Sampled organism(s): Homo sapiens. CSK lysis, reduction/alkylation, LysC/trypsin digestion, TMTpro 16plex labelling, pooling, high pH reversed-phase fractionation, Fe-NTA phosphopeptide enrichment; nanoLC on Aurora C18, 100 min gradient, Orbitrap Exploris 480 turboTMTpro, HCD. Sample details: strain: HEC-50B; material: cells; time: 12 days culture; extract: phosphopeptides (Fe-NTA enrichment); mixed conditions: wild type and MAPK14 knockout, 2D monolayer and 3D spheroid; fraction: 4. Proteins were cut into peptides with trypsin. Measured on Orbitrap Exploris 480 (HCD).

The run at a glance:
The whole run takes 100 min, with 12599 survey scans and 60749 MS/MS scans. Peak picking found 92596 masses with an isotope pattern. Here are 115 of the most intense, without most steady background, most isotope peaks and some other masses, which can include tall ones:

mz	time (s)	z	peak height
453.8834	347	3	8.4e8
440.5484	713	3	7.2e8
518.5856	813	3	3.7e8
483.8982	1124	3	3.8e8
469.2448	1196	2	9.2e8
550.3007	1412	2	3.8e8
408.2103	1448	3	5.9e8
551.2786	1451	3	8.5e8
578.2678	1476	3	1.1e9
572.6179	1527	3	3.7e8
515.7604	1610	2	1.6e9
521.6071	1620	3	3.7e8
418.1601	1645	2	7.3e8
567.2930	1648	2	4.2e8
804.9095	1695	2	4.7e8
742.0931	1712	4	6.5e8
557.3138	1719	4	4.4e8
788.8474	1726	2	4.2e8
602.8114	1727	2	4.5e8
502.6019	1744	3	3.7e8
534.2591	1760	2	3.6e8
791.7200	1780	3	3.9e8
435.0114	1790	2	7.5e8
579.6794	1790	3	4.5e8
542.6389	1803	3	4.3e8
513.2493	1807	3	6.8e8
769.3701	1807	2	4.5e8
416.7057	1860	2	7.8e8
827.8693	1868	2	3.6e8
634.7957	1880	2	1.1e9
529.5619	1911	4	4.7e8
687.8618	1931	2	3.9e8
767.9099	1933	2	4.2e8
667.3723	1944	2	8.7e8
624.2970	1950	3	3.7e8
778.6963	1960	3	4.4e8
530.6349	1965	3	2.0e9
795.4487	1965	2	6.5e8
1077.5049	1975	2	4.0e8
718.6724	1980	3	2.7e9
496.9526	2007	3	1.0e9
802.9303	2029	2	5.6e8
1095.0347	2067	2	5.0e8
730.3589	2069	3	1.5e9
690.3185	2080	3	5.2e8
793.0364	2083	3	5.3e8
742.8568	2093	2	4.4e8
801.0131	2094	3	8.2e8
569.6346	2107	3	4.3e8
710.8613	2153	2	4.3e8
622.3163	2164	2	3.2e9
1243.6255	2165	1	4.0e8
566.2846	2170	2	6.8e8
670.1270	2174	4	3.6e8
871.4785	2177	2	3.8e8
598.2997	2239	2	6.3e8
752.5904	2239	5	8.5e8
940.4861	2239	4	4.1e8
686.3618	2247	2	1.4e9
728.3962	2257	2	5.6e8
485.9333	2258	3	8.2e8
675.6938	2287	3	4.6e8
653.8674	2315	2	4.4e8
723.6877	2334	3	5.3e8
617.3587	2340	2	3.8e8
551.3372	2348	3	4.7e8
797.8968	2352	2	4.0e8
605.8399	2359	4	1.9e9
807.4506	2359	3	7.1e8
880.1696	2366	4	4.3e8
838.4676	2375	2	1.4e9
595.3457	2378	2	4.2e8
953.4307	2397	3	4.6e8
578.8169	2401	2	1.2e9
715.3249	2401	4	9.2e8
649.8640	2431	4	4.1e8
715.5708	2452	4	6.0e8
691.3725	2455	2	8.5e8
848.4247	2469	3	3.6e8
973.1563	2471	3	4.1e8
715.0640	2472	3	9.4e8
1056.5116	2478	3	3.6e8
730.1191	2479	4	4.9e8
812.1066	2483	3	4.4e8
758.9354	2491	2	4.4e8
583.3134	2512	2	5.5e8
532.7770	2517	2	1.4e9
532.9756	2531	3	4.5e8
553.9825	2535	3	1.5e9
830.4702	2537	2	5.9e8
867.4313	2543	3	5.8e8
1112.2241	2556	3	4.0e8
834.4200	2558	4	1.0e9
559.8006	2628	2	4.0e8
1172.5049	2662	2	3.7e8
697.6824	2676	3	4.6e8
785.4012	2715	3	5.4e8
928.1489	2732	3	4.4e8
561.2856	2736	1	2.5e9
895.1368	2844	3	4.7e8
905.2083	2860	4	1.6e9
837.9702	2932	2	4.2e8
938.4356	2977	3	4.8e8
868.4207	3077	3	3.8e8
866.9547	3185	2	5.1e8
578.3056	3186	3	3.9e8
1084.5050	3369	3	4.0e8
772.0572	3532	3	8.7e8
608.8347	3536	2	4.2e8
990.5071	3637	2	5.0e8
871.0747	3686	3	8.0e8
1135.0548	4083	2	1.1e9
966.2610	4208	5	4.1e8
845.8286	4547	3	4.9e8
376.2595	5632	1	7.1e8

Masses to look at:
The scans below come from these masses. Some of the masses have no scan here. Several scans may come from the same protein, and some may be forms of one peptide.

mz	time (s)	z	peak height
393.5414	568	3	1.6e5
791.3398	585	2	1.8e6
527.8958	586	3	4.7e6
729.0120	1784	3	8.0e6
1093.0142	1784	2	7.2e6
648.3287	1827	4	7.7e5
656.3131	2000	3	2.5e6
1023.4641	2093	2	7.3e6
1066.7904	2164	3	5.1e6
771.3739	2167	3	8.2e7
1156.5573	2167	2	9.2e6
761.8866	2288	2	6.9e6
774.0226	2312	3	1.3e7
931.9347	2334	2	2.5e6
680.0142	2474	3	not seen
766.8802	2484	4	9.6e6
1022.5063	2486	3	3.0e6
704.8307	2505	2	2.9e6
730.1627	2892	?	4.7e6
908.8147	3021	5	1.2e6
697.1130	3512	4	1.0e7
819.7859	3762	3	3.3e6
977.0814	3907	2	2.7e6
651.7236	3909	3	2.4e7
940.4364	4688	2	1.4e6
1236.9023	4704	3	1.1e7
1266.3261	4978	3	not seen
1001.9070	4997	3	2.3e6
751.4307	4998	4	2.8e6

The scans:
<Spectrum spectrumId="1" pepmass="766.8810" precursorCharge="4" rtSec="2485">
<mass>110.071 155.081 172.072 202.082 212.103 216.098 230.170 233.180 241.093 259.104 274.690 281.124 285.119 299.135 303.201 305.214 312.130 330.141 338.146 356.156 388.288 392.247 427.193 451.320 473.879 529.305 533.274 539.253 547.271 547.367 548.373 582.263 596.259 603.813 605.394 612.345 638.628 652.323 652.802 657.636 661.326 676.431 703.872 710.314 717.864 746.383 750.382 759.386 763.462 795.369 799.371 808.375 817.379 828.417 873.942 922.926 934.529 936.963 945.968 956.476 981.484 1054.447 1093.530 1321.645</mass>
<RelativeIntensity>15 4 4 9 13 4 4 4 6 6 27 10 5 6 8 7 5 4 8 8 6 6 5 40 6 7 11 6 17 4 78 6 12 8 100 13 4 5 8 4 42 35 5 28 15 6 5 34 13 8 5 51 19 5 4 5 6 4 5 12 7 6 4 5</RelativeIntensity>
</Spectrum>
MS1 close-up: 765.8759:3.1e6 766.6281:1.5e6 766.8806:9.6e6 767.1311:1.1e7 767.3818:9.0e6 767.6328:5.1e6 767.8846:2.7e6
Peak annotations:
ion	m/z
y1+ +K(tmtpro)	451.320
y2+ +P	548.373
y2++	274.690
y3+ +G	605.394
y3++	303.201
y4+ +A	676.431
y5+ +S	763.462
y7+ +GN	934.529
b1+ +(tmtpro)-S	392.247
b2+ +H	529.305
b7+	1054.447
b8++ +H	596.259
b9++ +L	652.802
b10++ +D	710.314
b10+++	473.879
b12++ +IT	817.379
b14++ +PN	922.926
b3-H2O+	612.345
b5-H3PO4+	828.417
b7-H3PO4+	956.476
b8-H3PO4+	1093.530
b8-H3PO4++	547.271
b9-H3PO4++	603.813
b10-H3PO4+	1321.645
b10-H3PO4++	661.326
b11-H3PO4++	717.864
b12-H2O++	808.375
b14-H3PO4++	873.942
b16-H3PO4++	945.968
b17-H3PO4++	981.484
GP internal	155.081
GN internal	172.072
NS internal	202.082
PN internal	212.103
SGA internal	216.098
NSG-H2O internal	241.093
NSG internal	259.104
PNS-H2O internal	281.124
PNS internal	299.135
NSGA internal	330.141
PNSG internal	356.156
PNSGA internal	427.193
imm. H	110.071
cleaved tag	305.214
Best hit: (tmtpro)-SHTS(ph)EGAHLDITPNSGAAGNSAGPK(tmtpro)
Chance of being right: 0.80
Other candidates: (tmtpro)-SHT(ph)SEGAHLDITPNSGAAGNSAGPK(tmtpro) (confidence 0.15)
The site of the modification is ambiguous.

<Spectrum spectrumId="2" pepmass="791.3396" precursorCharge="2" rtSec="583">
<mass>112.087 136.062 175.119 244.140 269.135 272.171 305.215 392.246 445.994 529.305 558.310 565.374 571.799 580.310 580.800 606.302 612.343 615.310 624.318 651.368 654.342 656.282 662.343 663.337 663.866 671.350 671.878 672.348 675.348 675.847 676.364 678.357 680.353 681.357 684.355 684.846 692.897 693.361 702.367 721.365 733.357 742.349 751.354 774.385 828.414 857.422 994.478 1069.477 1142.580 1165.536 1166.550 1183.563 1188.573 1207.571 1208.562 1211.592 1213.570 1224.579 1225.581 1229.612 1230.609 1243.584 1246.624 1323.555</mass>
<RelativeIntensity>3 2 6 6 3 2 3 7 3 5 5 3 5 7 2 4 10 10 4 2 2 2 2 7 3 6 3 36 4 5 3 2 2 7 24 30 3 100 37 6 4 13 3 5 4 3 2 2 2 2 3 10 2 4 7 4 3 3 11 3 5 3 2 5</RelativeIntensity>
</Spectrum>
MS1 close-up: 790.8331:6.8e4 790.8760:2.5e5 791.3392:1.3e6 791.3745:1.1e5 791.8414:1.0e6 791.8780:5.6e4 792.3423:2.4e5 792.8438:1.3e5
Peak annotations:
ion	m/z
y1+ +R	175.119
y5+	656.282
b1+ +(tmtpro)-S	392.246
b2+ +H	529.305
y2-H3PO4+	244.140
y5-H3PO4+	558.310
y7-H3PO4+	774.385
b3-H3PO4+	612.343
b5-H3PO4+	828.414
b8-H3PO4+	1142.580
b8-H3PO4++	571.799
p-H3PO4++	742.349
imm. R-NH3	112.087
cleaved tag	305.215
Best hit: (tmtpro)-SHT(ph)SEGTRS(ph)R
Chance of being right: 0.85
Other candidates: none

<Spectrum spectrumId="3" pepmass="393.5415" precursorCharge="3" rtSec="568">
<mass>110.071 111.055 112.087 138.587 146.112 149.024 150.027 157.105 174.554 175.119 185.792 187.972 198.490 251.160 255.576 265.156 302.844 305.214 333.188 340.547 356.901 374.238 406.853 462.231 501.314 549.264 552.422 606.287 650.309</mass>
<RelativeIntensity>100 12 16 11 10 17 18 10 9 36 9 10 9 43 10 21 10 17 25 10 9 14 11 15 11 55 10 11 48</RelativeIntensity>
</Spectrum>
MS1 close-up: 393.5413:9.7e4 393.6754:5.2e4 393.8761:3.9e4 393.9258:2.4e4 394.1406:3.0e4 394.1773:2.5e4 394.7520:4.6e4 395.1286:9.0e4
Peak annotations:
ion	m/z
y1+ +R	175.119
y2++ +T	138.587
y3+ +G	333.188
y4+ +E	462.231
y5+ +S	549.264
y6+ +T	650.309
b2++ +(tmtpro)-SH	265.156
a2+	501.314
imm. H	110.071
imm. R-NH3	112.087
cleaved tag	305.214
Best hit: (tmtpro)-SHTSEGTR
Chance of being right: 0.99
Other candidates: none

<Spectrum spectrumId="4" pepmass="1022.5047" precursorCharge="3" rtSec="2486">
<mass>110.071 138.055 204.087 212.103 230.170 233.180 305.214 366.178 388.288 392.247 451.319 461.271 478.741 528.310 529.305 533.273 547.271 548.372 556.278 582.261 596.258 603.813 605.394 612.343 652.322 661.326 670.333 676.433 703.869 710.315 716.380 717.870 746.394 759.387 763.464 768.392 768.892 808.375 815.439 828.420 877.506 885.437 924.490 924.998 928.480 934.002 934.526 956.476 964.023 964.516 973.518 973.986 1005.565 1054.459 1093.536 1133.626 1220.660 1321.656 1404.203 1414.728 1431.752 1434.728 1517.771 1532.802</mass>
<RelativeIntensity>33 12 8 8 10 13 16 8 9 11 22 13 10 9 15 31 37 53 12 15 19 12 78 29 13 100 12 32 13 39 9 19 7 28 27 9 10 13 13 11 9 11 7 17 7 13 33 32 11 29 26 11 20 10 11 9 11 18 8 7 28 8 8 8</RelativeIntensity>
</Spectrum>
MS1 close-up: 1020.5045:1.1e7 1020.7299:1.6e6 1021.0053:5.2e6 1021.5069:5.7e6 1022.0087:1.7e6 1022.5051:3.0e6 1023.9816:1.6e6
Peak annotations:
ion	m/z
y1+ +K(tmtpro)	451.319
y2+ +P	548.372
y3+ +G	605.394
y4+ +A	676.433
y5+ +S	763.464
y6+ +N	877.506
y7+ +G	934.526
y8+ +A	1005.565
y10+ +GA	1133.626
y11+ +S	1220.660
y13+ +PN	1431.752
y13++	716.380
y14+ +T	1532.802
b1+ +(tmtpro)-S	392.247
b2+ +H	529.305
b7+	1054.459
b8++ +H	596.258
b10++ +LD	710.315
y13-NH3+	1414.728
b3-H2O+	612.343
b5-H3PO4+	828.420
b6-H3PO4+	885.437
b7-H3PO4+	956.476
b7-H3PO4++	478.741
b8-H3PO4+	1093.536
b8-H3PO4++	547.271
b9-H3PO4++	603.813
b10-H3PO4+	1321.656
b10-H3PO4++	661.326
b11-H3PO4+	1434.728
b11-H3PO4++	717.870
b12-H3PO4++	768.392
b12-H2O++	808.375
PN internal	212.103
HLD internal	366.178
imm. H	110.071
cleaved tag	305.214
b12-H3PO4++ iso1	768.892
Best hit: (tmtpro)-SHTS(ph)EGAHLDITPNSGAAGNSAGPK(tmtpro) selected as M+1
Chance of being right: 0.95
Other candidates: none

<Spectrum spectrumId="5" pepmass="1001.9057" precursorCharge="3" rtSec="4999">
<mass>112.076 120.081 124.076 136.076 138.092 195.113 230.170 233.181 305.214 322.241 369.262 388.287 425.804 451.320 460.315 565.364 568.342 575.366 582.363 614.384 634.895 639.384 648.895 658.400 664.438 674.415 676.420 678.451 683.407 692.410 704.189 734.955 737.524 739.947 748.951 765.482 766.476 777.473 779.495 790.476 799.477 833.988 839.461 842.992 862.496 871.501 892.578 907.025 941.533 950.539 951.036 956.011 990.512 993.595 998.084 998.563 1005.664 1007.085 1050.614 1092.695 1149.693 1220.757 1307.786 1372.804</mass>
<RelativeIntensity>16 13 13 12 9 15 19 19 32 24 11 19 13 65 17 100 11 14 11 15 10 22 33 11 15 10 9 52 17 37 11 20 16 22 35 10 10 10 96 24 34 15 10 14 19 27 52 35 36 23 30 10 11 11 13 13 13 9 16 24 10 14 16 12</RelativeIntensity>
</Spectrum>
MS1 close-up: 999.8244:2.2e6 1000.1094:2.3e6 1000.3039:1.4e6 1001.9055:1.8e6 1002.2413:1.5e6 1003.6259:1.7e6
Peak annotations:
ion	m/z
y1+ +K(tmtpro)	451.320
y2+ +N	565.364
y3+ +L	678.451
y4+ +T	779.495
y5+ +L	892.578
y6+ +L	1005.664
y7+ +S	1092.695
y9+ +GA	1220.757
y10+ +S	1307.786
b1+ +(tmtpro)-K(tmtpro)	737.524
b1++	369.262
b2++ +L	425.804
b12++	956.011
b3-H3PO4++	460.315
b6-H3PO4++	648.895
b7-H3PO4++	692.410
b8-H3PO4++	748.951
b9-H3PO4++	799.477
b9-H2O++	839.461
b10-H3PO4++	842.992
b11-H3PO4++	871.501
b12-H3PO4++	907.025
b13-H3PO4++	950.539
b13-H2O++	990.512
b14-H3PO4++	1007.085
imm. F	120.081
cleaved tag	305.214
b13-H3PO4++ iso1	951.036
Best hit: (tmtpro)-K(tmtpro)LS(ph)FTESLTSGASLLTLNK(tmtpro) selected as M+1
Chance of being right: 0.90
Other candidates: (tmtpro)-K(tmtpro)LSFT(ph)ESLTSGASLLTLNK(tmtpro) selected as M+1 (confidence 0.05)
The site of the modification is ambiguous.

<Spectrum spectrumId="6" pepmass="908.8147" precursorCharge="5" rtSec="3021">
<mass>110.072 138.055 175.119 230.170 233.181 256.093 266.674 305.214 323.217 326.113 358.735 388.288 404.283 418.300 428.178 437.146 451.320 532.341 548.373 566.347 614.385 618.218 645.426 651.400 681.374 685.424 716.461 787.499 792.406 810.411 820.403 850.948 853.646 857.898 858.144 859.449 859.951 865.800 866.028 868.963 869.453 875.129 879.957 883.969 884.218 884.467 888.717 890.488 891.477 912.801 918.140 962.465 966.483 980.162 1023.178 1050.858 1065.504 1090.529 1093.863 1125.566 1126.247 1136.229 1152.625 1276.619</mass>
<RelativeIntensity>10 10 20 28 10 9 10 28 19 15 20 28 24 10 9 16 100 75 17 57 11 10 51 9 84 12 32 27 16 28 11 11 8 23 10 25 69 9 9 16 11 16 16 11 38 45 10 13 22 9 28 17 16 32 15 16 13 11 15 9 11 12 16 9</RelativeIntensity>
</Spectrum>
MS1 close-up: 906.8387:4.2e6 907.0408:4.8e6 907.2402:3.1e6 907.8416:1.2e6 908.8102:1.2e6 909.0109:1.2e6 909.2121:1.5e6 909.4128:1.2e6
Peak annotations:
ion	m/z
y1+ +K(tmtpro)	451.320
y2+ +D	566.347
y3+ +D	681.374
y4+ +E	810.411
b1+ +(tmtpro)-V	404.283
b2+ +Q	532.341
b3+ +I	645.426
b4+ +A	716.461
b5+ +A	787.499
b14++	966.483
b17+++ +QMK(tmtpro)	875.129
b18+++ +E	918.140
b20+++ +GE	980.162
b21+++ +E	1023.178
y4-H2O+	792.406
y7-H3PO4+	1065.504
cleaved tag	305.214
Best hit: (tmtpro)-VQIAANEETQEREEQMK(tmtpro)EGEET(ph)EGS(ph)EEDDK(tmtpro)
Chance of being right: 0.85
Other candidates: (tmtpro)-VQIAANEET(ph)QEREEQMK(tmtpro)EGEETEGS(ph)EEDDK(tmtpro) (confidence 0.15)
The site of the modification is ambiguous.

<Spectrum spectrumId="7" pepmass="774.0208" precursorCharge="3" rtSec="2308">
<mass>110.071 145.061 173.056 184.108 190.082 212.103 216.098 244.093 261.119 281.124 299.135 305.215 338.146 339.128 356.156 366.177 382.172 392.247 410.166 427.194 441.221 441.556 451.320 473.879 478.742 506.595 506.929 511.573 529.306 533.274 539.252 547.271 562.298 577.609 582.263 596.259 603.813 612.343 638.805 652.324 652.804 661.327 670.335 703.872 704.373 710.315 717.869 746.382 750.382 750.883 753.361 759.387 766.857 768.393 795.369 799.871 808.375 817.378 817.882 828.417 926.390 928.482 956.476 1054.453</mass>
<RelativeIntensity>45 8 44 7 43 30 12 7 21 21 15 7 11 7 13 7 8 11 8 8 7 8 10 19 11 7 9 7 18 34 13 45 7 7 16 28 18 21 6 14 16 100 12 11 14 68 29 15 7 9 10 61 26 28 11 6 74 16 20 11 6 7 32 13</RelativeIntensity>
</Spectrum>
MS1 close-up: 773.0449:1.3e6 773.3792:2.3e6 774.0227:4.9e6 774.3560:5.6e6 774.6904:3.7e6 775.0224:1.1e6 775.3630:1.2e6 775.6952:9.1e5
Peak annotations:
ion	m/z
y2+ +GN	190.082
y3+ +A	261.119
b1+ +(tmtpro)-S	392.247
b2+ +H	529.306
b5+ +TS(ph)E	926.390
b7+ +GA	1054.453
b8++ +H	596.259
b9++ +L	652.804
b10++ +D	710.315
b11++ +I	766.857
b12++ +T	817.378
y2-NH3+	173.056
y3-NH3+	244.093
b3-H2O+	612.343
b5-H3PO4+	828.417
b7-H3PO4+	956.476
b7-H3PO4++	478.742
b8-H3PO4++	547.271
b9-H3PO4++	603.813
b10-H3PO4++	661.327
b11-H3PO4++	717.869
b12-H3PO4++	768.393
b12-H2O++	808.375
SG internal	145.061
PN-CO internal	184.108
PN internal	212.103
SGA internal	216.098
PNS-H2O internal	281.124
PNS internal	299.135
PNSG internal	356.156
HLD internal	366.177
PNSGA internal	427.194
imm. H	110.071
cleaved tag	305.215
b12++ iso1	817.882
Best hit: (tmtpro)-SHTS(ph)EGAHLDITPNSGAAGN
Chance of being right: 0.80
Other candidates: (tmtpro)-SHT(ph)SEGAHLDITPNSGAAGN (confidence 0.15)
The site of the modification is ambiguous.

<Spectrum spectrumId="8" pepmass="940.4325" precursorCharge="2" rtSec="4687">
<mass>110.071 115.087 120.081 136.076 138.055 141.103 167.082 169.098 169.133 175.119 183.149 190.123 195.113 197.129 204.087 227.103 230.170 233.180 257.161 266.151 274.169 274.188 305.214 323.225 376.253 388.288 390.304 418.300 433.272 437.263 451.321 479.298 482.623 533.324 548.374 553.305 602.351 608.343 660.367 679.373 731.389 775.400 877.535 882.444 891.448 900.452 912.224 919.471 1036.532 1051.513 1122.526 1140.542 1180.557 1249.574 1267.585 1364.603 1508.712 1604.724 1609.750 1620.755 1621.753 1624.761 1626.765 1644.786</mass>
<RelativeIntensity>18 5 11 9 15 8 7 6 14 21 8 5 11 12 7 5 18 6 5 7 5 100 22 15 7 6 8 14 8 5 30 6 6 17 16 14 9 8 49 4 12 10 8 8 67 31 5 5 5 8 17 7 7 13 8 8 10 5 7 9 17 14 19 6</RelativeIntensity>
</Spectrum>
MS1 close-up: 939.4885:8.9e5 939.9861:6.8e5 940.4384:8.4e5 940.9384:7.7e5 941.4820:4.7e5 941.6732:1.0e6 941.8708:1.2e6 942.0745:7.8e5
Peak annotations:
ion	m/z
y1+ +R	175.119
y2+ +V	274.188
y6+	660.367
y7+ +D	775.400
y9+ +FE	1051.513
y10+ +E	1180.557
b1+ +(tmtpro)-L	418.300
b2+ +D	533.324
y2-NH3+	257.161
y11-H3PO4+	1249.574
y12-H3PO4+	1364.603
b3-H3PO4+	602.351
b4-H3PO4+	731.389
b7-H3PO4+	1122.526
b11-H3PO4+	1508.712
a1+	390.304
p-H3PO4++	891.448
imm. F	120.081
cleaved tag	305.214
Best hit: (tmtpro)-LDS(ph)EFEDLASDVR
Chance of being right: 0.99
Other candidates: none

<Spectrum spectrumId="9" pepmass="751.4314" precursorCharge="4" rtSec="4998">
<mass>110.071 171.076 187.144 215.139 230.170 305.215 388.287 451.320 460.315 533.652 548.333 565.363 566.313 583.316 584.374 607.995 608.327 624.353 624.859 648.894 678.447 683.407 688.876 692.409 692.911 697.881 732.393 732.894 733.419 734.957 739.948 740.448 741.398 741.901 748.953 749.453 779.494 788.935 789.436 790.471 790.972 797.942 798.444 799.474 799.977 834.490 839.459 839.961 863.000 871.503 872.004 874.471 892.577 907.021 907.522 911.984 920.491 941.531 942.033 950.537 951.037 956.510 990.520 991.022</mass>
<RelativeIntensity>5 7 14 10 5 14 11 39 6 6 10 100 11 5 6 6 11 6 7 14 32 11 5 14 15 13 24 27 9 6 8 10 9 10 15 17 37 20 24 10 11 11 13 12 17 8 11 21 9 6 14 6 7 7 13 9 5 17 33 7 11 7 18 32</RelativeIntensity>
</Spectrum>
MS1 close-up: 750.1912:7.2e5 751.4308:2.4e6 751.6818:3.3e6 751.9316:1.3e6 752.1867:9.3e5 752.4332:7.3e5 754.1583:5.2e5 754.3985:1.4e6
Peak annotations:
ion	m/z
y1+ +K(tmtpro)	451.320
y2+ +N	565.363
y3+ +L	678.447
y4+ +T	779.494
y5+ +L	892.577
b6++	697.881
b7++ +S	741.398
b8++ +L	797.942
b11++ +TSG	920.491
y2-NH3+	548.333
b3-H3PO4++	460.315
b5-H3PO4++	584.374
b5-H2O++	624.353
b6-H3PO4++	648.894
b6-H2O++	688.876
b7-H3PO4++	692.409
b7-H2O++	732.393
b8-H3PO4++	748.953
b8-H2O++	788.935
b9-H3PO4++	799.474
b9-H2O++	839.459
b11-H3PO4++	871.503
b11-NH3++	911.984
b12-H3PO4++	907.021
b13-H3PO4++	950.537
b13-H2O++	990.520
LT-CO internal	187.144
LT internal	215.139
cleaved tag	305.215
b5-H2O++ iso1	624.859
b7-H3PO4++ iso1	692.911
b7-H2O++ iso1	732.894
b7++ iso1	741.901
b8-H3PO4++ iso1	749.453
b8-H2O++ iso1	789.436
b8++ iso1	798.444
b9-H3PO4++ iso1	799.977
b9-H2O++ iso1	839.961
b12-H3PO4++ iso1	907.522
b13-H3PO4++ iso1	951.037
b13-H2O++ iso1	991.022
Best hit: (tmtpro)-K(tmtpro)LS(ph)FTESLTSGASLLTLNK(tmtpro)
Chance of being right: 0.95
Other candidates: none

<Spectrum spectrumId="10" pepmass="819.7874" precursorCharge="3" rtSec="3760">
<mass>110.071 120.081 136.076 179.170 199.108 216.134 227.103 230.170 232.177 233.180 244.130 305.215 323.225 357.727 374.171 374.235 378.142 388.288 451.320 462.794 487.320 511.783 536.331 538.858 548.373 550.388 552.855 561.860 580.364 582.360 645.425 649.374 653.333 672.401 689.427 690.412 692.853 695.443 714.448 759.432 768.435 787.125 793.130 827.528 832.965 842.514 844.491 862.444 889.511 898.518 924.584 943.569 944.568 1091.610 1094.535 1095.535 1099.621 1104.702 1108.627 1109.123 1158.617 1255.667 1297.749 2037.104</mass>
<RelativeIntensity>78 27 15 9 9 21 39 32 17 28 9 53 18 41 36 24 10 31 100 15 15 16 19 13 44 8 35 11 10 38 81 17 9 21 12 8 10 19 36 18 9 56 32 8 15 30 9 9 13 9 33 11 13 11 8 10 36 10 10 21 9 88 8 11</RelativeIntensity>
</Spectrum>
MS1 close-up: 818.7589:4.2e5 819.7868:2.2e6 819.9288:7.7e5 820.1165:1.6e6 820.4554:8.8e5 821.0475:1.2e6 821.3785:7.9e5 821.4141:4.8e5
Peak annotations:
ion	m/z
y1+ +K(tmtpro)	451.320
y2+ +M	582.360
y3+ +L	695.443
y4+ +F	842.514
y8+	1158.617
y9+ +P	1255.667
y10++ +K(tmtpro)	844.491
b2-H3PO4+	487.320
b4-H3PO4+	672.401
b5-H3PO4+	1104.702
b5-H3PO4++	552.855
b10-H3PO4++	759.432
b11-H3PO4++	832.965
b12-H3PO4++	889.511
p-H3PO4+++	787.125
imm. F	120.081
cleaved tag	305.215
Best hit: (tmtpro)-S(ph)LGQK(tmtpro)PGGSDFLMK(tmtpro)
Chance of being right: 0.99
Other candidates: none

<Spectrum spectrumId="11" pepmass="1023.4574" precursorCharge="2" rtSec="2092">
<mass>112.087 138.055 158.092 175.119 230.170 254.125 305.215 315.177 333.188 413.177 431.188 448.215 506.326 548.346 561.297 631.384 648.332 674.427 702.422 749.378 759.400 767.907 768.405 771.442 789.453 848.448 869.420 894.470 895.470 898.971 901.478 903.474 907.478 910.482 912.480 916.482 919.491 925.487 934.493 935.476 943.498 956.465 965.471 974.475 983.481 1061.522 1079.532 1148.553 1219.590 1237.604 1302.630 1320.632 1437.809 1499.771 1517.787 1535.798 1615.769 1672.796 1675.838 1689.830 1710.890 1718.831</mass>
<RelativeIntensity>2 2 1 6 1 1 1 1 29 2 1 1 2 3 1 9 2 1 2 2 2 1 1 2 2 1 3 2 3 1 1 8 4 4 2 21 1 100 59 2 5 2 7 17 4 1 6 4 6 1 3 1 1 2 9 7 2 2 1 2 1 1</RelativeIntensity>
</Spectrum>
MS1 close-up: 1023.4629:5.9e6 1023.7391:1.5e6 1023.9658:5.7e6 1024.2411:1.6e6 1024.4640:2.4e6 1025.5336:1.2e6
Peak annotations:
ion	m/z
y1+ +R	175.119
y3+ +GT	333.188
y4+ +D	448.215
y5+ +L	561.297
y6+ +S	648.332
y7+ +T	749.378
y8+ +V	848.448
y9+ +S	935.476
y11+ +GS	1079.532
y1-NH3+	158.092
y3-H2O+	315.177
y4-NH3+	431.188
y11-H2O+	1061.522
y12-H3PO4+	1148.553
y13-H3PO4+	1219.590
y14-H3PO4+	1320.632
b3-H3PO4+	631.384
b4-H3PO4+	702.422
b5-H3PO4+	869.420
b13-H3PO4+	1615.769
b14-H3PO4+	1672.796
p-H3PO4++	974.475
imm. R-NH3	112.087
cleaved tag	305.215
Best hit: (tmtpro)-S(ph)RTAS(ph)GSSVTSLDGTR
Chance of being right: 0.40
Other candidates: (tmtpro)-S(ph)RTASGS(ph)SVTSLDGTR (confidence 0.20); (tmtpro)-SRT(ph)AS(ph)GSSVTSLDGTR (confidence 0.20); (tmtpro)-SRT(ph)ASGS(ph)SVTSLDGTR (confidence 0.10)
The site of the modification is ambiguous.

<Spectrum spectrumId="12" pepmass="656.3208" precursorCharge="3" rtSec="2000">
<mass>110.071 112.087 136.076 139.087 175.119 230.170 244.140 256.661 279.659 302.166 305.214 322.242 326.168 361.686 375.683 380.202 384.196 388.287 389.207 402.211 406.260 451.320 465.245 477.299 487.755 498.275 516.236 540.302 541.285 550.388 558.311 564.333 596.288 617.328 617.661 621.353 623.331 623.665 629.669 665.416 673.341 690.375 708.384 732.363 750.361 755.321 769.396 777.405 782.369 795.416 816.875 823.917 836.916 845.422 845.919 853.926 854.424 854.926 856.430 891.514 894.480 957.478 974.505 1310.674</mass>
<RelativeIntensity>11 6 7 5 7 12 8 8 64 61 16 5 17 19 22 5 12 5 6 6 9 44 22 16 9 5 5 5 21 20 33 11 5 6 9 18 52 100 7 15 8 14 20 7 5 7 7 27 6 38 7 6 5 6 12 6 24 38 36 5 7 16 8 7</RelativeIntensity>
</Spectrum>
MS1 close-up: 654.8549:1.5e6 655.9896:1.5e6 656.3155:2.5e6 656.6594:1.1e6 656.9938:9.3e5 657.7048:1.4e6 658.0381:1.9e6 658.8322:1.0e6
Peak annotations:
ion	m/z
y1+ +R	175.119
b1+ +(tmtpro)-T	406.260
b2+ +A	477.299
b3+ +S	564.333
b4+ +G	621.353
b5+ +S	708.384
b6+ +S	795.416
b7+ +V	894.480
b11+	1310.674
y2-H3PO4+	244.140
y5-H3PO4+	558.311
y5-H3PO4++	279.659
y6-H3PO4+	673.341
y9-H3PO4+	974.505
y9-H3PO4++	487.755
b5-H2O+	690.375
b6-H2O+	777.405
p-H3PO4+++	623.331
imm. R-NH3	112.087
cleaved tag	305.214
p-H3PO4+++ iso1	623.665
Best hit: (tmtpro)-TASGSSVTSLDGTRS(ph)R selected as M+1
Chance of being right: 0.75
Other candidates: (tmtpro)-TASGSSVTSLDGT(ph)RSR selected as M+1 (confidence 0.10)
The site of the modification is ambiguous.

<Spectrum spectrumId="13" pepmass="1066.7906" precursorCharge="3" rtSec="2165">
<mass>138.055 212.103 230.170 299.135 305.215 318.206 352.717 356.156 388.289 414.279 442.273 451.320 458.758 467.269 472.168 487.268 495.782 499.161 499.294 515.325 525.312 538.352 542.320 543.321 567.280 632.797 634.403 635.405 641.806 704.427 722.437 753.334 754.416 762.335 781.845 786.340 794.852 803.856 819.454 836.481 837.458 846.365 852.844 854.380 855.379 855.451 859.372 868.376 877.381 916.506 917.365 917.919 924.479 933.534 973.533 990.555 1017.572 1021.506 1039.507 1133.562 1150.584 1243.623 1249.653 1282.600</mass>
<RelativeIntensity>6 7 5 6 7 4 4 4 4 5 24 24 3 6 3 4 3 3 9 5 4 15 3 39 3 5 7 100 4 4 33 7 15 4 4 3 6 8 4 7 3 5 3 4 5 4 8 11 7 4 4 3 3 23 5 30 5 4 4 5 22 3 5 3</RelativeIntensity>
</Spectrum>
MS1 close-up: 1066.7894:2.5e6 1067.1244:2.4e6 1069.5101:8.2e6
Peak annotations:
ion	m/z
y1+ +K(tmtpro)	451.320
y2+ +S	538.352
y3+ +P	635.405
y3++	318.206
y4+ +S	722.437
y5+ +N	836.481
y6+ +P	933.534
y6++	467.269
y7+ +G	990.555
y7++	495.782
y8+ +C(cam)	1150.584
y9+ +V	1249.653
b1+ +(tmtpro)-H	442.273
b2+ +T	543.321
b4+ +PN	754.416
y4-H2O+	704.427
y4-H2O++	352.717
y5-NH3+	819.454
y6-NH3+	916.506
y6-NH3++	458.758
y7-NH3+	973.533
y7-NH3++	487.268
y8-NH3+	1133.562
y8-NH3++	567.280
b2-H2O+	525.312
b5-H2O+	837.458
b6-H3PO4+	924.479
b7-H3PO4+	1039.507
b9-H3PO4+	1282.600
b9-H3PO4++	641.806
a1+	414.279
a2+	515.325
PN internal	212.103
PNS internal	299.135
GPNS internal	356.156
cleaved tag	305.215
Best hit: (tmtpro)-HTPNTS(ph)DNEGS(ph)DTEVC(cam)GPNSPSK(tmtpro)
Chance of being right: 0.60
Other candidates: (tmtpro)-HTPNTS(ph)DNEGSDT(ph)EVC(cam)GPNSPSK(tmtpro) (confidence 0.30)
The site of the modification is ambiguous.

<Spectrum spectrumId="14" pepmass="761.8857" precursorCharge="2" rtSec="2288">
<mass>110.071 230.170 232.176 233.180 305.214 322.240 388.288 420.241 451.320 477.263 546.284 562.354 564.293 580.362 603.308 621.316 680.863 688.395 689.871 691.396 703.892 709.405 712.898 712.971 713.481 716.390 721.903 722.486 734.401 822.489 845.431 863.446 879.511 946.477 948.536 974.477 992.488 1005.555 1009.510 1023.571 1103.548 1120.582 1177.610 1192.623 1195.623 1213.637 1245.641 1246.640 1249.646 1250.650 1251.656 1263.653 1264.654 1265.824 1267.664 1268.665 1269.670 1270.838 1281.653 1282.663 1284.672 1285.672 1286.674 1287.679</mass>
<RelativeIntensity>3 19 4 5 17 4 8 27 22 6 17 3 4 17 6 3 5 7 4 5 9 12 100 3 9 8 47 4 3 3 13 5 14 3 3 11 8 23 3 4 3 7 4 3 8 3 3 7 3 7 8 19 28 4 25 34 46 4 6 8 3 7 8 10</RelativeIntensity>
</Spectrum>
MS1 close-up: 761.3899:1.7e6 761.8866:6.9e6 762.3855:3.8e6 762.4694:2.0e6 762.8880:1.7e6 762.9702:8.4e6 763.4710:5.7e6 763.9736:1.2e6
Peak annotations:
ion	m/z
y1+ +K(tmtpro)	451.320
y2+ +E	580.362
y3+ +E	709.405
y4+ +L	822.489
y5+ +G	879.511
b1+ +(tmtpro)-D	420.241
b2+ +G	477.263
y2-H2O+	562.354
y3-H2O+	691.396
y6-H3PO4+	948.536
y7-H3PO4+	1005.555
b3-H3PO4+	546.284
b4-H3PO4+	603.308
b5-H3PO4+	716.390
b6-H3PO4+	845.431
b7-H3PO4+	974.477
p-H3PO4++	712.898
cleaved tag	305.214
Best hit: (tmtpro)-DGS(ph)GLEEK(tmtpro)
Chance of being right: 0.99
Other candidates: none

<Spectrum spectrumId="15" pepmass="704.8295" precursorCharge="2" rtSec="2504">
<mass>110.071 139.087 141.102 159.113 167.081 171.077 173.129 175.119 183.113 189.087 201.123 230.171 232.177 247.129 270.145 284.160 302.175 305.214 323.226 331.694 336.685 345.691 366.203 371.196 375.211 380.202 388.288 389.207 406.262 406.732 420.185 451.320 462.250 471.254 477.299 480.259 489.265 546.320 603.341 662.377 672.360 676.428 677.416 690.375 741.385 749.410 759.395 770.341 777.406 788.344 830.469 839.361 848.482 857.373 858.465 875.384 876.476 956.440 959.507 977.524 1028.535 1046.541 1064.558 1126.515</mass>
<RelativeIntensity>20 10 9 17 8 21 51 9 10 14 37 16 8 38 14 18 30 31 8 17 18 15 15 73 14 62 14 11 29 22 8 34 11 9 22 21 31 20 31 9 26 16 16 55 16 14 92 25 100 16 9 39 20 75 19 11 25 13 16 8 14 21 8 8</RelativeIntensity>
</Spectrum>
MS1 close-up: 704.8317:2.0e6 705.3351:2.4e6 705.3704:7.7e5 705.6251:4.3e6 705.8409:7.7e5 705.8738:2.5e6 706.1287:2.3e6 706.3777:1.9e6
Peak annotations:
ion	m/z
y2+ +LD	247.129
b1+ +(tmtpro)-T	406.262
b2+ +A	477.299
b5+ +S(ph)GS	788.344
b6+ +S	875.384
b3-H3PO4+	546.320
b4-H3PO4+	603.341
b5-H3PO4+	690.375
b5-H2O+	770.341
b6-H3PO4+	777.406
b6-H2O+	857.373
b7-H3PO4+	876.476
b7-H2O+	956.440
b8-H3PO4+	977.524
b9-H3PO4+	1064.558
cleaved tag	305.214
Best hit: (tmtpro)-TAS(ph)GSSVTSLD
Chance of being right: 0.99
Other candidates: none

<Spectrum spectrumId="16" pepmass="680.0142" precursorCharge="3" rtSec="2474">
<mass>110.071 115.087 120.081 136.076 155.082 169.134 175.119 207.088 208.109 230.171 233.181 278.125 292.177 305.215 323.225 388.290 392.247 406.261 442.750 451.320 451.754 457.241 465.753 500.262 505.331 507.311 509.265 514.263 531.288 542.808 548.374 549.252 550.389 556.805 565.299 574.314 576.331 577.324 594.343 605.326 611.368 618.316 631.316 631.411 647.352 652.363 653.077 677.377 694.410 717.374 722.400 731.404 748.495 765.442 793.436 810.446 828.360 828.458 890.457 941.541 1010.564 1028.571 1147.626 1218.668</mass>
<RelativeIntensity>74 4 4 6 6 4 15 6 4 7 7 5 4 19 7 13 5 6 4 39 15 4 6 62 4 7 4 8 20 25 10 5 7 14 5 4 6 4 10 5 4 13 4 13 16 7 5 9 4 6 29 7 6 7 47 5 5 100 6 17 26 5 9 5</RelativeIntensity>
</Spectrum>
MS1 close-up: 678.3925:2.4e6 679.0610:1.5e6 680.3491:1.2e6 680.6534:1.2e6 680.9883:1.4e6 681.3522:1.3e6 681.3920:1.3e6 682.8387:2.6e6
Peak annotations:
ion	m/z
y1+ +R	175.119
y5+	531.288
y6+ +S	618.316
y7+ +L	731.404
y8+ +P	828.458
y9+ +L	941.541
b1+ +(tmtpro)-T	406.261
b2+ +T	507.311
b3+ +S	594.343
b4+ +Q	722.400
b5+ +A	793.436
b6++ +H	465.753
b7++ +S(ph)	549.252
y5-NH3+	514.263
y8-H2O+	810.446
y10-H3PO4+	1010.564
y11-H3PO4+	1147.626
y11-H3PO4++	574.314
y12-H3PO4+	1218.668
y14-H3PO4++	717.374
b3-H2O+	576.331
b6-NH3++	457.241
b7-H3PO4++	500.262
b8-H3PO4++	556.805
b9-H3PO4++	605.326
a4+	694.410
a5+	765.442
p-H3PO4+++	647.352
imm. H	110.071
cleaved tag	305.215
Best hit: (tmtpro)-TTSQAHS(ph)LPLSPASTR
Chance of being right: 0.99
Other candidates: none

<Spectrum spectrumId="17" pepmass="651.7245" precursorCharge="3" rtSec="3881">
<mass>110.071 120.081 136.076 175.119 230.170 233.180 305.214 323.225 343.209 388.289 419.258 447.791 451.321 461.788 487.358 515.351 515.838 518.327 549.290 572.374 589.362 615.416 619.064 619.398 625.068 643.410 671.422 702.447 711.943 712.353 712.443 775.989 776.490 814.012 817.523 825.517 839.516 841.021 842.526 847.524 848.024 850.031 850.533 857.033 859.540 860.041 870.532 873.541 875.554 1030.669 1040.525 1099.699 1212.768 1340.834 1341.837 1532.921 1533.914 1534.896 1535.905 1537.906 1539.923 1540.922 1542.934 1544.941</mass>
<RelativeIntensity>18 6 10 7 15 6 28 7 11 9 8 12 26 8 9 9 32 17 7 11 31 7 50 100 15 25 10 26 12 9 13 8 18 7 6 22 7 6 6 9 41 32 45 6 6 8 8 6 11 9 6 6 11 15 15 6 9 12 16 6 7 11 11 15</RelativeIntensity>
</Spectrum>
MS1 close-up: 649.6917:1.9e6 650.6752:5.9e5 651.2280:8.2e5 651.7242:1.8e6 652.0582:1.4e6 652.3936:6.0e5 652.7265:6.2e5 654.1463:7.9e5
Peak annotations:
ion	m/z
y1+ +K(tmtpro)	451.321
y6+	1030.669
y6++	515.838
b2+ +(tmtpro)-PL	515.351
b3+ +G	572.374
b4+ +A	643.410
y4-NH3+	817.523
y7-H3PO4+	1099.699
y8-H3PO4+	1212.768
y10-H3PO4+	1340.834
b6-H3PO4+	825.517
a2+	487.358
a4+	615.416
p-H3PO4+++	619.064
cleaved tag	305.214
p-H3PO4+++ iso1	619.398
y10-H3PO4+ iso1	1341.837
Best hit: (tmtpro)-PLGAIS(ph)PVLNRK(tmtpro)
Chance of being right: 0.99
Other candidates: none

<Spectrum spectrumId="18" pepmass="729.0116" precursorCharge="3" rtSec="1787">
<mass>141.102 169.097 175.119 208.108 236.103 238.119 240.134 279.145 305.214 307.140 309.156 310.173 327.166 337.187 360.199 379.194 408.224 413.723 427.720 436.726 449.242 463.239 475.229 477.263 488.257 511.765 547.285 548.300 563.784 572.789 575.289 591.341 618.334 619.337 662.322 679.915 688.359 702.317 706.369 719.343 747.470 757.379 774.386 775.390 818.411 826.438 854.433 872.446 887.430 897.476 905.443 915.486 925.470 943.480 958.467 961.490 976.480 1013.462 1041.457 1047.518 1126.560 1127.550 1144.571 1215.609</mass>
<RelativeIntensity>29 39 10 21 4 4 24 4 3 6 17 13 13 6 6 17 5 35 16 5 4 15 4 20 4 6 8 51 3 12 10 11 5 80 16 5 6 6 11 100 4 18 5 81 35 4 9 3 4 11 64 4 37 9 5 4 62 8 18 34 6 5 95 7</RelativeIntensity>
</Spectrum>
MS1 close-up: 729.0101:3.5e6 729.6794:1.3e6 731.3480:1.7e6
Peak annotations:
ion	m/z
y1+ +R	175.119
y4+ +GGA	360.199
y5+ +Q	488.257
y6+ +S	575.289
y7+ +S	662.322
y8+ +G	719.343
y9+ +V	818.411
y10+ +S	905.443
y11+ +A	976.480
y12+ +A	1047.518
y13+ +P	1144.571
y13++	572.789
y14+ +A	1215.609
b2+ +(tmtpro)-GD	477.263
b3+ +A	548.300
b4+ +A	619.337
b5+ +S	706.369
b8+ +S(ph)PA	1041.457
y6-H2O++	279.145
y8-NH3+	702.317
y10-H2O+	887.430
y11-H2O+	958.467
y13-H2O+	1126.560
y13-NH3+	1127.550
y13-H2O++	563.784
b5-H2O+	688.359
b6-H3PO4+	775.390
b7-H3PO4+	872.446
b8-H3PO4+	943.480
a4+	591.341
a8+	1013.462
PA-CO internal	141.102
PA internal	169.097
APA internal	240.134
PAAS internal	327.166
PAPA internal	337.187
PAPAA internal	408.224
cleaved tag	305.214
Best hit: (tmtpro)-GDAASS(ph)PAPAASVGSSQGGAR
Chance of being right: 0.98
Other candidates: none

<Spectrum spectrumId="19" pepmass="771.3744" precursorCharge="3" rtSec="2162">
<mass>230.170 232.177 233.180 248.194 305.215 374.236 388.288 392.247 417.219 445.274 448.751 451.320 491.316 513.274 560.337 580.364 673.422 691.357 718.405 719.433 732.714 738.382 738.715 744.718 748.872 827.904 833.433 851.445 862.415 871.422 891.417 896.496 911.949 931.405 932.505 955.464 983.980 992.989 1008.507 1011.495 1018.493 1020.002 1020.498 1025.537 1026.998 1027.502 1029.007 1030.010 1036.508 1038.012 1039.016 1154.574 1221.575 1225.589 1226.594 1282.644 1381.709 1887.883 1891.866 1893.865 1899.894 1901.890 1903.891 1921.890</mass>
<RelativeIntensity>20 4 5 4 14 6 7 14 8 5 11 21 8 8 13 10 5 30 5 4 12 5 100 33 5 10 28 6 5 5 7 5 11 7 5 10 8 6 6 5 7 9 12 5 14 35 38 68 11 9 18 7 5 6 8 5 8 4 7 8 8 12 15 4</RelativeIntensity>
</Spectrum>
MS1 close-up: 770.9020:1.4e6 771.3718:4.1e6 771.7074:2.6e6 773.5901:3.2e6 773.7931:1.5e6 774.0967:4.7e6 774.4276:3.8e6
Peak annotations:
ion	m/z
y1+ +K(tmtpro)	451.320
y2+ +E	580.364
y4+ +C(cam)R	896.496
y4++	448.751
y5+ +E	1025.537
y5++	513.274
y6+ +E	1154.574
y7+ +Q	1282.644
y8+ +V	1381.709
y8++	691.357
y9++ +D	748.872
y11++ +GT	827.904
b1+ +(tmtpro)-S	392.247
b2+ +V	491.316
b6+	931.405
y3-NH3+	719.433
y5-NH3+	1008.507
y12-H3PO4++	862.415
y13-H3PO4++	911.949
b3-H3PO4+	560.337
b5-H3PO4+	718.405
b6-H3PO4+	833.433
b7-H3PO4+	932.505
p-H3PO4+++	738.715
cleaved tag	305.215
Best hit: (tmtpro)-SVS(ph)GTDVQEEC(cam)REK(tmtpro)
Chance of being right: 0.95
Other candidates: none

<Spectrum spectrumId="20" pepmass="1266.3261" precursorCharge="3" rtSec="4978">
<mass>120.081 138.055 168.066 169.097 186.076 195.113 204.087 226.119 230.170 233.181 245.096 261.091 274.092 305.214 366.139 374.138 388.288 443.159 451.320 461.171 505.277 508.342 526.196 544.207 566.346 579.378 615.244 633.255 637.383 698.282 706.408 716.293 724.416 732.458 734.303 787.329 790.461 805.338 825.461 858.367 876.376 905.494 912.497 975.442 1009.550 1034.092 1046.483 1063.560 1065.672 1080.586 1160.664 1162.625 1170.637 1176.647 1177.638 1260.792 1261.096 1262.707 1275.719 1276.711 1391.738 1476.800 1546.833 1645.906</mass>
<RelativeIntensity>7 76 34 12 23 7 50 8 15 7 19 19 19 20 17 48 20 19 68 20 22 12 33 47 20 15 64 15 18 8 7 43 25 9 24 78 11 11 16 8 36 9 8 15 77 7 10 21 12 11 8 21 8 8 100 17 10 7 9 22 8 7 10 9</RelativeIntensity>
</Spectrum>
Peak annotations:
ion	m/z
y1+ +K(tmtpro)	451.320
y2+ +D	566.346
y3+ +A	637.383
y4+ +S	724.416
y5+ +T	825.461
y6+ +S	912.497
y7+ +P	1009.550
y7++	505.277
y8+ +A	1080.586
y9+ +P	1177.638
y10+ +V	1276.711
y11+ +D	1391.738
b2+ +(ac)-AM	245.096
b3+ +E	374.138
b4+ +S	461.171
b6+ +TA	633.255
b7+ +T	734.303
b8+ +A	805.338
b9+ +A	876.376
b10+ +V	975.442
b11+ +A	1046.483
y4-H2O+	706.408
y8-NH3+	1063.560
b4-H2O+	443.159
b5-H2O+	544.207
b6-H2O+	615.244
b7-H2O+	716.293
b8-H2O+	787.329
b9-H2O+	858.367
PA internal	169.097
ME internal	261.091
ADK(tmtpro)I internal	732.458
DK(tmtpro)IE internal	790.461
cleaved tag	305.214
Best hit: (ac)-AMESTATAAVAAELVSADK(tmtpro)IEDVPAPSTSADK(tmtpro)
Chance of being right: 0.99
Other candidates: none

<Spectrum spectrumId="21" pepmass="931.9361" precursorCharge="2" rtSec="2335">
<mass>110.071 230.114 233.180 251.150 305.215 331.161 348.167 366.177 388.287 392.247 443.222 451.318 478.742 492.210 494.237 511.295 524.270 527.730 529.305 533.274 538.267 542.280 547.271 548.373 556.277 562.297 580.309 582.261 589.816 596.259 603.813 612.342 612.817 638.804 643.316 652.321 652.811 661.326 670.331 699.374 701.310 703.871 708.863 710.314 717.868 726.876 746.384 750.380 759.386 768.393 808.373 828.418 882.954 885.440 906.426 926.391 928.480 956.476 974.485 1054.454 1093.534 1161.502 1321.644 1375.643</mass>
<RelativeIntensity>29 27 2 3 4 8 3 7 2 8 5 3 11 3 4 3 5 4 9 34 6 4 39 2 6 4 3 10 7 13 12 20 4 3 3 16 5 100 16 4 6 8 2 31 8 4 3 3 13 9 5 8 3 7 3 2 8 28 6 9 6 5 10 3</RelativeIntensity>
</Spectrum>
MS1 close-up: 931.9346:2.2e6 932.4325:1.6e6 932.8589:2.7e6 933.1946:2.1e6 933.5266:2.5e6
Peak annotations:
ion	m/z
y2+ +PN	230.114
y3+ +T	331.161
b1+ +(tmtpro)-S	392.247
b2+ +H	529.305
b5+ +TS(ph)E	926.391
b7+ +GA	1054.454
b7++	527.730
b8++ +H	596.259
b10++ +LD	710.314
b2-H2O+	511.295
b3-H2O+	612.342
b4-H3PO4+	699.374
b5-H3PO4+	828.418
b6-H3PO4+	885.440
b7-H3PO4+	956.476
b7-H3PO4++	478.742
b8-H3PO4+	1093.534
b8-H3PO4++	547.271
b9-H3PO4++	603.813
b10-H3PO4+	1321.644
b10-H3PO4++	661.326
b10-H2O++	701.310
b11-H3PO4++	717.868
b12-H3PO4++	768.393
b12-H2O++	808.373
HL internal	251.150
HLD internal	366.177
imm. H	110.071
cleaved tag	305.215
Best hit: (tmtpro)-SHTS(ph)EGAHLDITPN
Chance of being right: 0.90
Other candidates: (tmtpro)-SHT(ph)SEGAHLDITPN (confidence 0.05)
The site of the modification is ambiguous.

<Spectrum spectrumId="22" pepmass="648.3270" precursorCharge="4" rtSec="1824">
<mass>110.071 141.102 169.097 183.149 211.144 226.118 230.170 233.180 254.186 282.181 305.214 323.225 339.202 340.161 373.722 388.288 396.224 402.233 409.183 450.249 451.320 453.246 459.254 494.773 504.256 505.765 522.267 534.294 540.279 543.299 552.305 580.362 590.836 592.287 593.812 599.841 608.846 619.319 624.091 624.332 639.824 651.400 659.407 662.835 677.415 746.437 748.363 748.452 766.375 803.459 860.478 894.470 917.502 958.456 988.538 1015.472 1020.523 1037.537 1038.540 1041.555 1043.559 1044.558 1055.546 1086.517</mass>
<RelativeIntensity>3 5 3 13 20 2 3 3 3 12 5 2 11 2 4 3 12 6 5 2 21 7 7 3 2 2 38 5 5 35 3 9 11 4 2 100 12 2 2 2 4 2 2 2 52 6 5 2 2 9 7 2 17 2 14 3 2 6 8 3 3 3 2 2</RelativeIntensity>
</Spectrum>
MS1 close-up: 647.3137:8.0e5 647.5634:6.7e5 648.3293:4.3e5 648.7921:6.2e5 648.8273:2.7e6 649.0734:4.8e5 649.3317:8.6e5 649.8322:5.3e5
Peak annotations: no ion series assigned
Best hit: none found

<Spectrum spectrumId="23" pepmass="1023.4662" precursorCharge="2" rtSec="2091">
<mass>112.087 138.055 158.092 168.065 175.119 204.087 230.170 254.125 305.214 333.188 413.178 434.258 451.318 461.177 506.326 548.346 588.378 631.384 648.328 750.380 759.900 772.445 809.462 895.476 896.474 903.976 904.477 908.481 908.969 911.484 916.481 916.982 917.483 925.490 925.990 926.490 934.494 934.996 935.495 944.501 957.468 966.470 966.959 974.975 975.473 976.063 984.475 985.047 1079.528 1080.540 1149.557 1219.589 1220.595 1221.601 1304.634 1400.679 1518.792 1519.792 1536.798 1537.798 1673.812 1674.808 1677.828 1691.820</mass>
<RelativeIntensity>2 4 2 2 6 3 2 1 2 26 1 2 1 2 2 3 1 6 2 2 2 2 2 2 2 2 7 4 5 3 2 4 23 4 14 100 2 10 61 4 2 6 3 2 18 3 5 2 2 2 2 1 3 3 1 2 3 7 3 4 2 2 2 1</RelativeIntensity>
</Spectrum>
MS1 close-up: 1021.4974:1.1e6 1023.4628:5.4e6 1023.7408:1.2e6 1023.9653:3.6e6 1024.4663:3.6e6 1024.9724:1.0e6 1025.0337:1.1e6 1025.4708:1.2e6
Peak annotations:
ion	m/z
y1+ +R	175.119
y3+ +GT	333.188
y6+ +SLD	648.328
y11+	1079.528
b2+ +(tmtpro)-SR	548.346
y1-NH3+	158.092
y13-H3PO4+	1219.589
b3-H3PO4+	631.384
imm. R-NH3	112.087
cleaved tag	305.214
Best hit: (tmtpro)-SRT(ph)AS(ph)GSSVTSLDGTR
Chance of being right: 0.55
Other candidates: (tmtpro)-S(ph)RTAS(ph)GSSVTSLDGTR (confidence 0.15)
The site of the modification is ambiguous.

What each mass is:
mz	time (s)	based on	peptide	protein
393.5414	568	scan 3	(tmtpro)-SHTSEGTR	NDRG1
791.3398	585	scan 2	(tmtpro)-SHT(ph)SEGTRS(ph)R	NDRG1
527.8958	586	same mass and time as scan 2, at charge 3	(tmtpro)-SHT(ph)SEGTRS(ph)R	NDRG1
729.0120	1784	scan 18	(tmtpro)-GDAASS(ph)PAPAASVGSSQGGAR	CHTF18
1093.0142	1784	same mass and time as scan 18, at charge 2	(tmtpro)-GDAASS(ph)PAPAASVGSSQGGAR	CHTF18
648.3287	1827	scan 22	no label	-
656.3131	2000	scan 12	(tmtpro)-TASGSSVTSLDGTRS(ph)R selected as M+1 (site uncertain)	NDRG1
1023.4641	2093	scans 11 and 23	(tmtpro)-SRT(ph)AS(ph)GSSVTSLDGTR (uncertain)	NDRG1, if the peptide is right
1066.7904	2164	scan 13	(tmtpro)-HTPNTS(ph)DNEGS(ph)DTEVC(cam)GPNSPSK(tmtpro) (site uncertain)	PDZD8
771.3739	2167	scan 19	(tmtpro)-SVS(ph)GTDVQEEC(cam)REK(tmtpro)	NASP
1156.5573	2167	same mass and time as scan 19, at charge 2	(tmtpro)-SVS(ph)GTDVQEEC(cam)REK(tmtpro)	NASP
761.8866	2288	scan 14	(tmtpro)-DGS(ph)GLEEK(tmtpro)	NASP
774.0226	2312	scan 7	(tmtpro)-SHTS(ph)EGAHLDITPNSGAAGN (site uncertain)	NDRG1
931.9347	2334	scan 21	(tmtpro)-SHTS(ph)EGAHLDITPN (site uncertain)	NDRG1
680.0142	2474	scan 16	(tmtpro)-TTSQAHS(ph)LPLSPASTR	NFKB1
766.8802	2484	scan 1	(tmtpro)-SHTS(ph)EGAHLDITPNSGAAGNSAGPK(tmtpro) (site uncertain)	NDRG1
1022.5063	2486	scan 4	(tmtpro)-SHTS(ph)EGAHLDITPNSGAAGNSAGPK(tmtpro) selected as M+1	NDRG1
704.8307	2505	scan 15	(tmtpro)-TAS(ph)GSSVTSLD	NDRG1
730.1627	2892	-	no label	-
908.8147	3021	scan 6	(tmtpro)-VQIAANEETQEREEQMK(tmtpro)EGEET(ph)EGS(ph)EEDDK(tmtpro) (site uncertain)	NASP
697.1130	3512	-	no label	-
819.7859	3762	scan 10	(tmtpro)-S(ph)LGQK(tmtpro)PGGSDFLMK(tmtpro)	ENSA
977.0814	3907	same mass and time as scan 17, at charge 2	(tmtpro)-PLGAIS(ph)PVLNRK(tmtpro)	PDZD8
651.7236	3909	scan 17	(tmtpro)-PLGAIS(ph)PVLNRK(tmtpro)	PDZD8
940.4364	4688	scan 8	(tmtpro)-LDS(ph)EFEDLASDVR	PDZD8
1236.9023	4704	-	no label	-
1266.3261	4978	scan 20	(ac)-AMESTATAAVAAELVSADK(tmtpro)IEDVPAPSTSADK(tmtpro)	NASP
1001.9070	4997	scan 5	(tmtpro)-K(tmtpro)LS(ph)FTESLTSGASLLTLNK(tmtpro) selected as M+1 (site uncertain)	NFKB1
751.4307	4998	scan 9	(tmtpro)-K(tmtpro)LS(ph)FTESLTSGASLLTLNK(tmtpro)	NFKB1

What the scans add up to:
- Scans 1, 2, 3, 4, 7, 11, 12, 15 and 21: 8 peptides of Protein NDRG1 (NDRG1, Q92597). These scans cover residues 326-353 and 364-388 of its 394 residues. Scan 23 may belong here too.
- Scans 5, 9 and 16: 2 peptides of Nuclear factor NF-kappa-B p105 subunit (NFKB1, P19838). These scans cover residues 897-912 and 935-953 of its 968 residues.
- Scans 6, 14, 19 and 20: 4 peptides of Nuclear autoantigenic sperm protein (NASP, P49321). These scans cover residues 2-33, 244-257, 406-413 and 456-485 of its 788 residues.
- Scans 8, 13 and 17: 3 peptides of PDZ domain-containing protein 8 (PDZD8, Q8NEN9). These scans cover residues 494-506, 533-544 and 970-992 of its 1154 residues.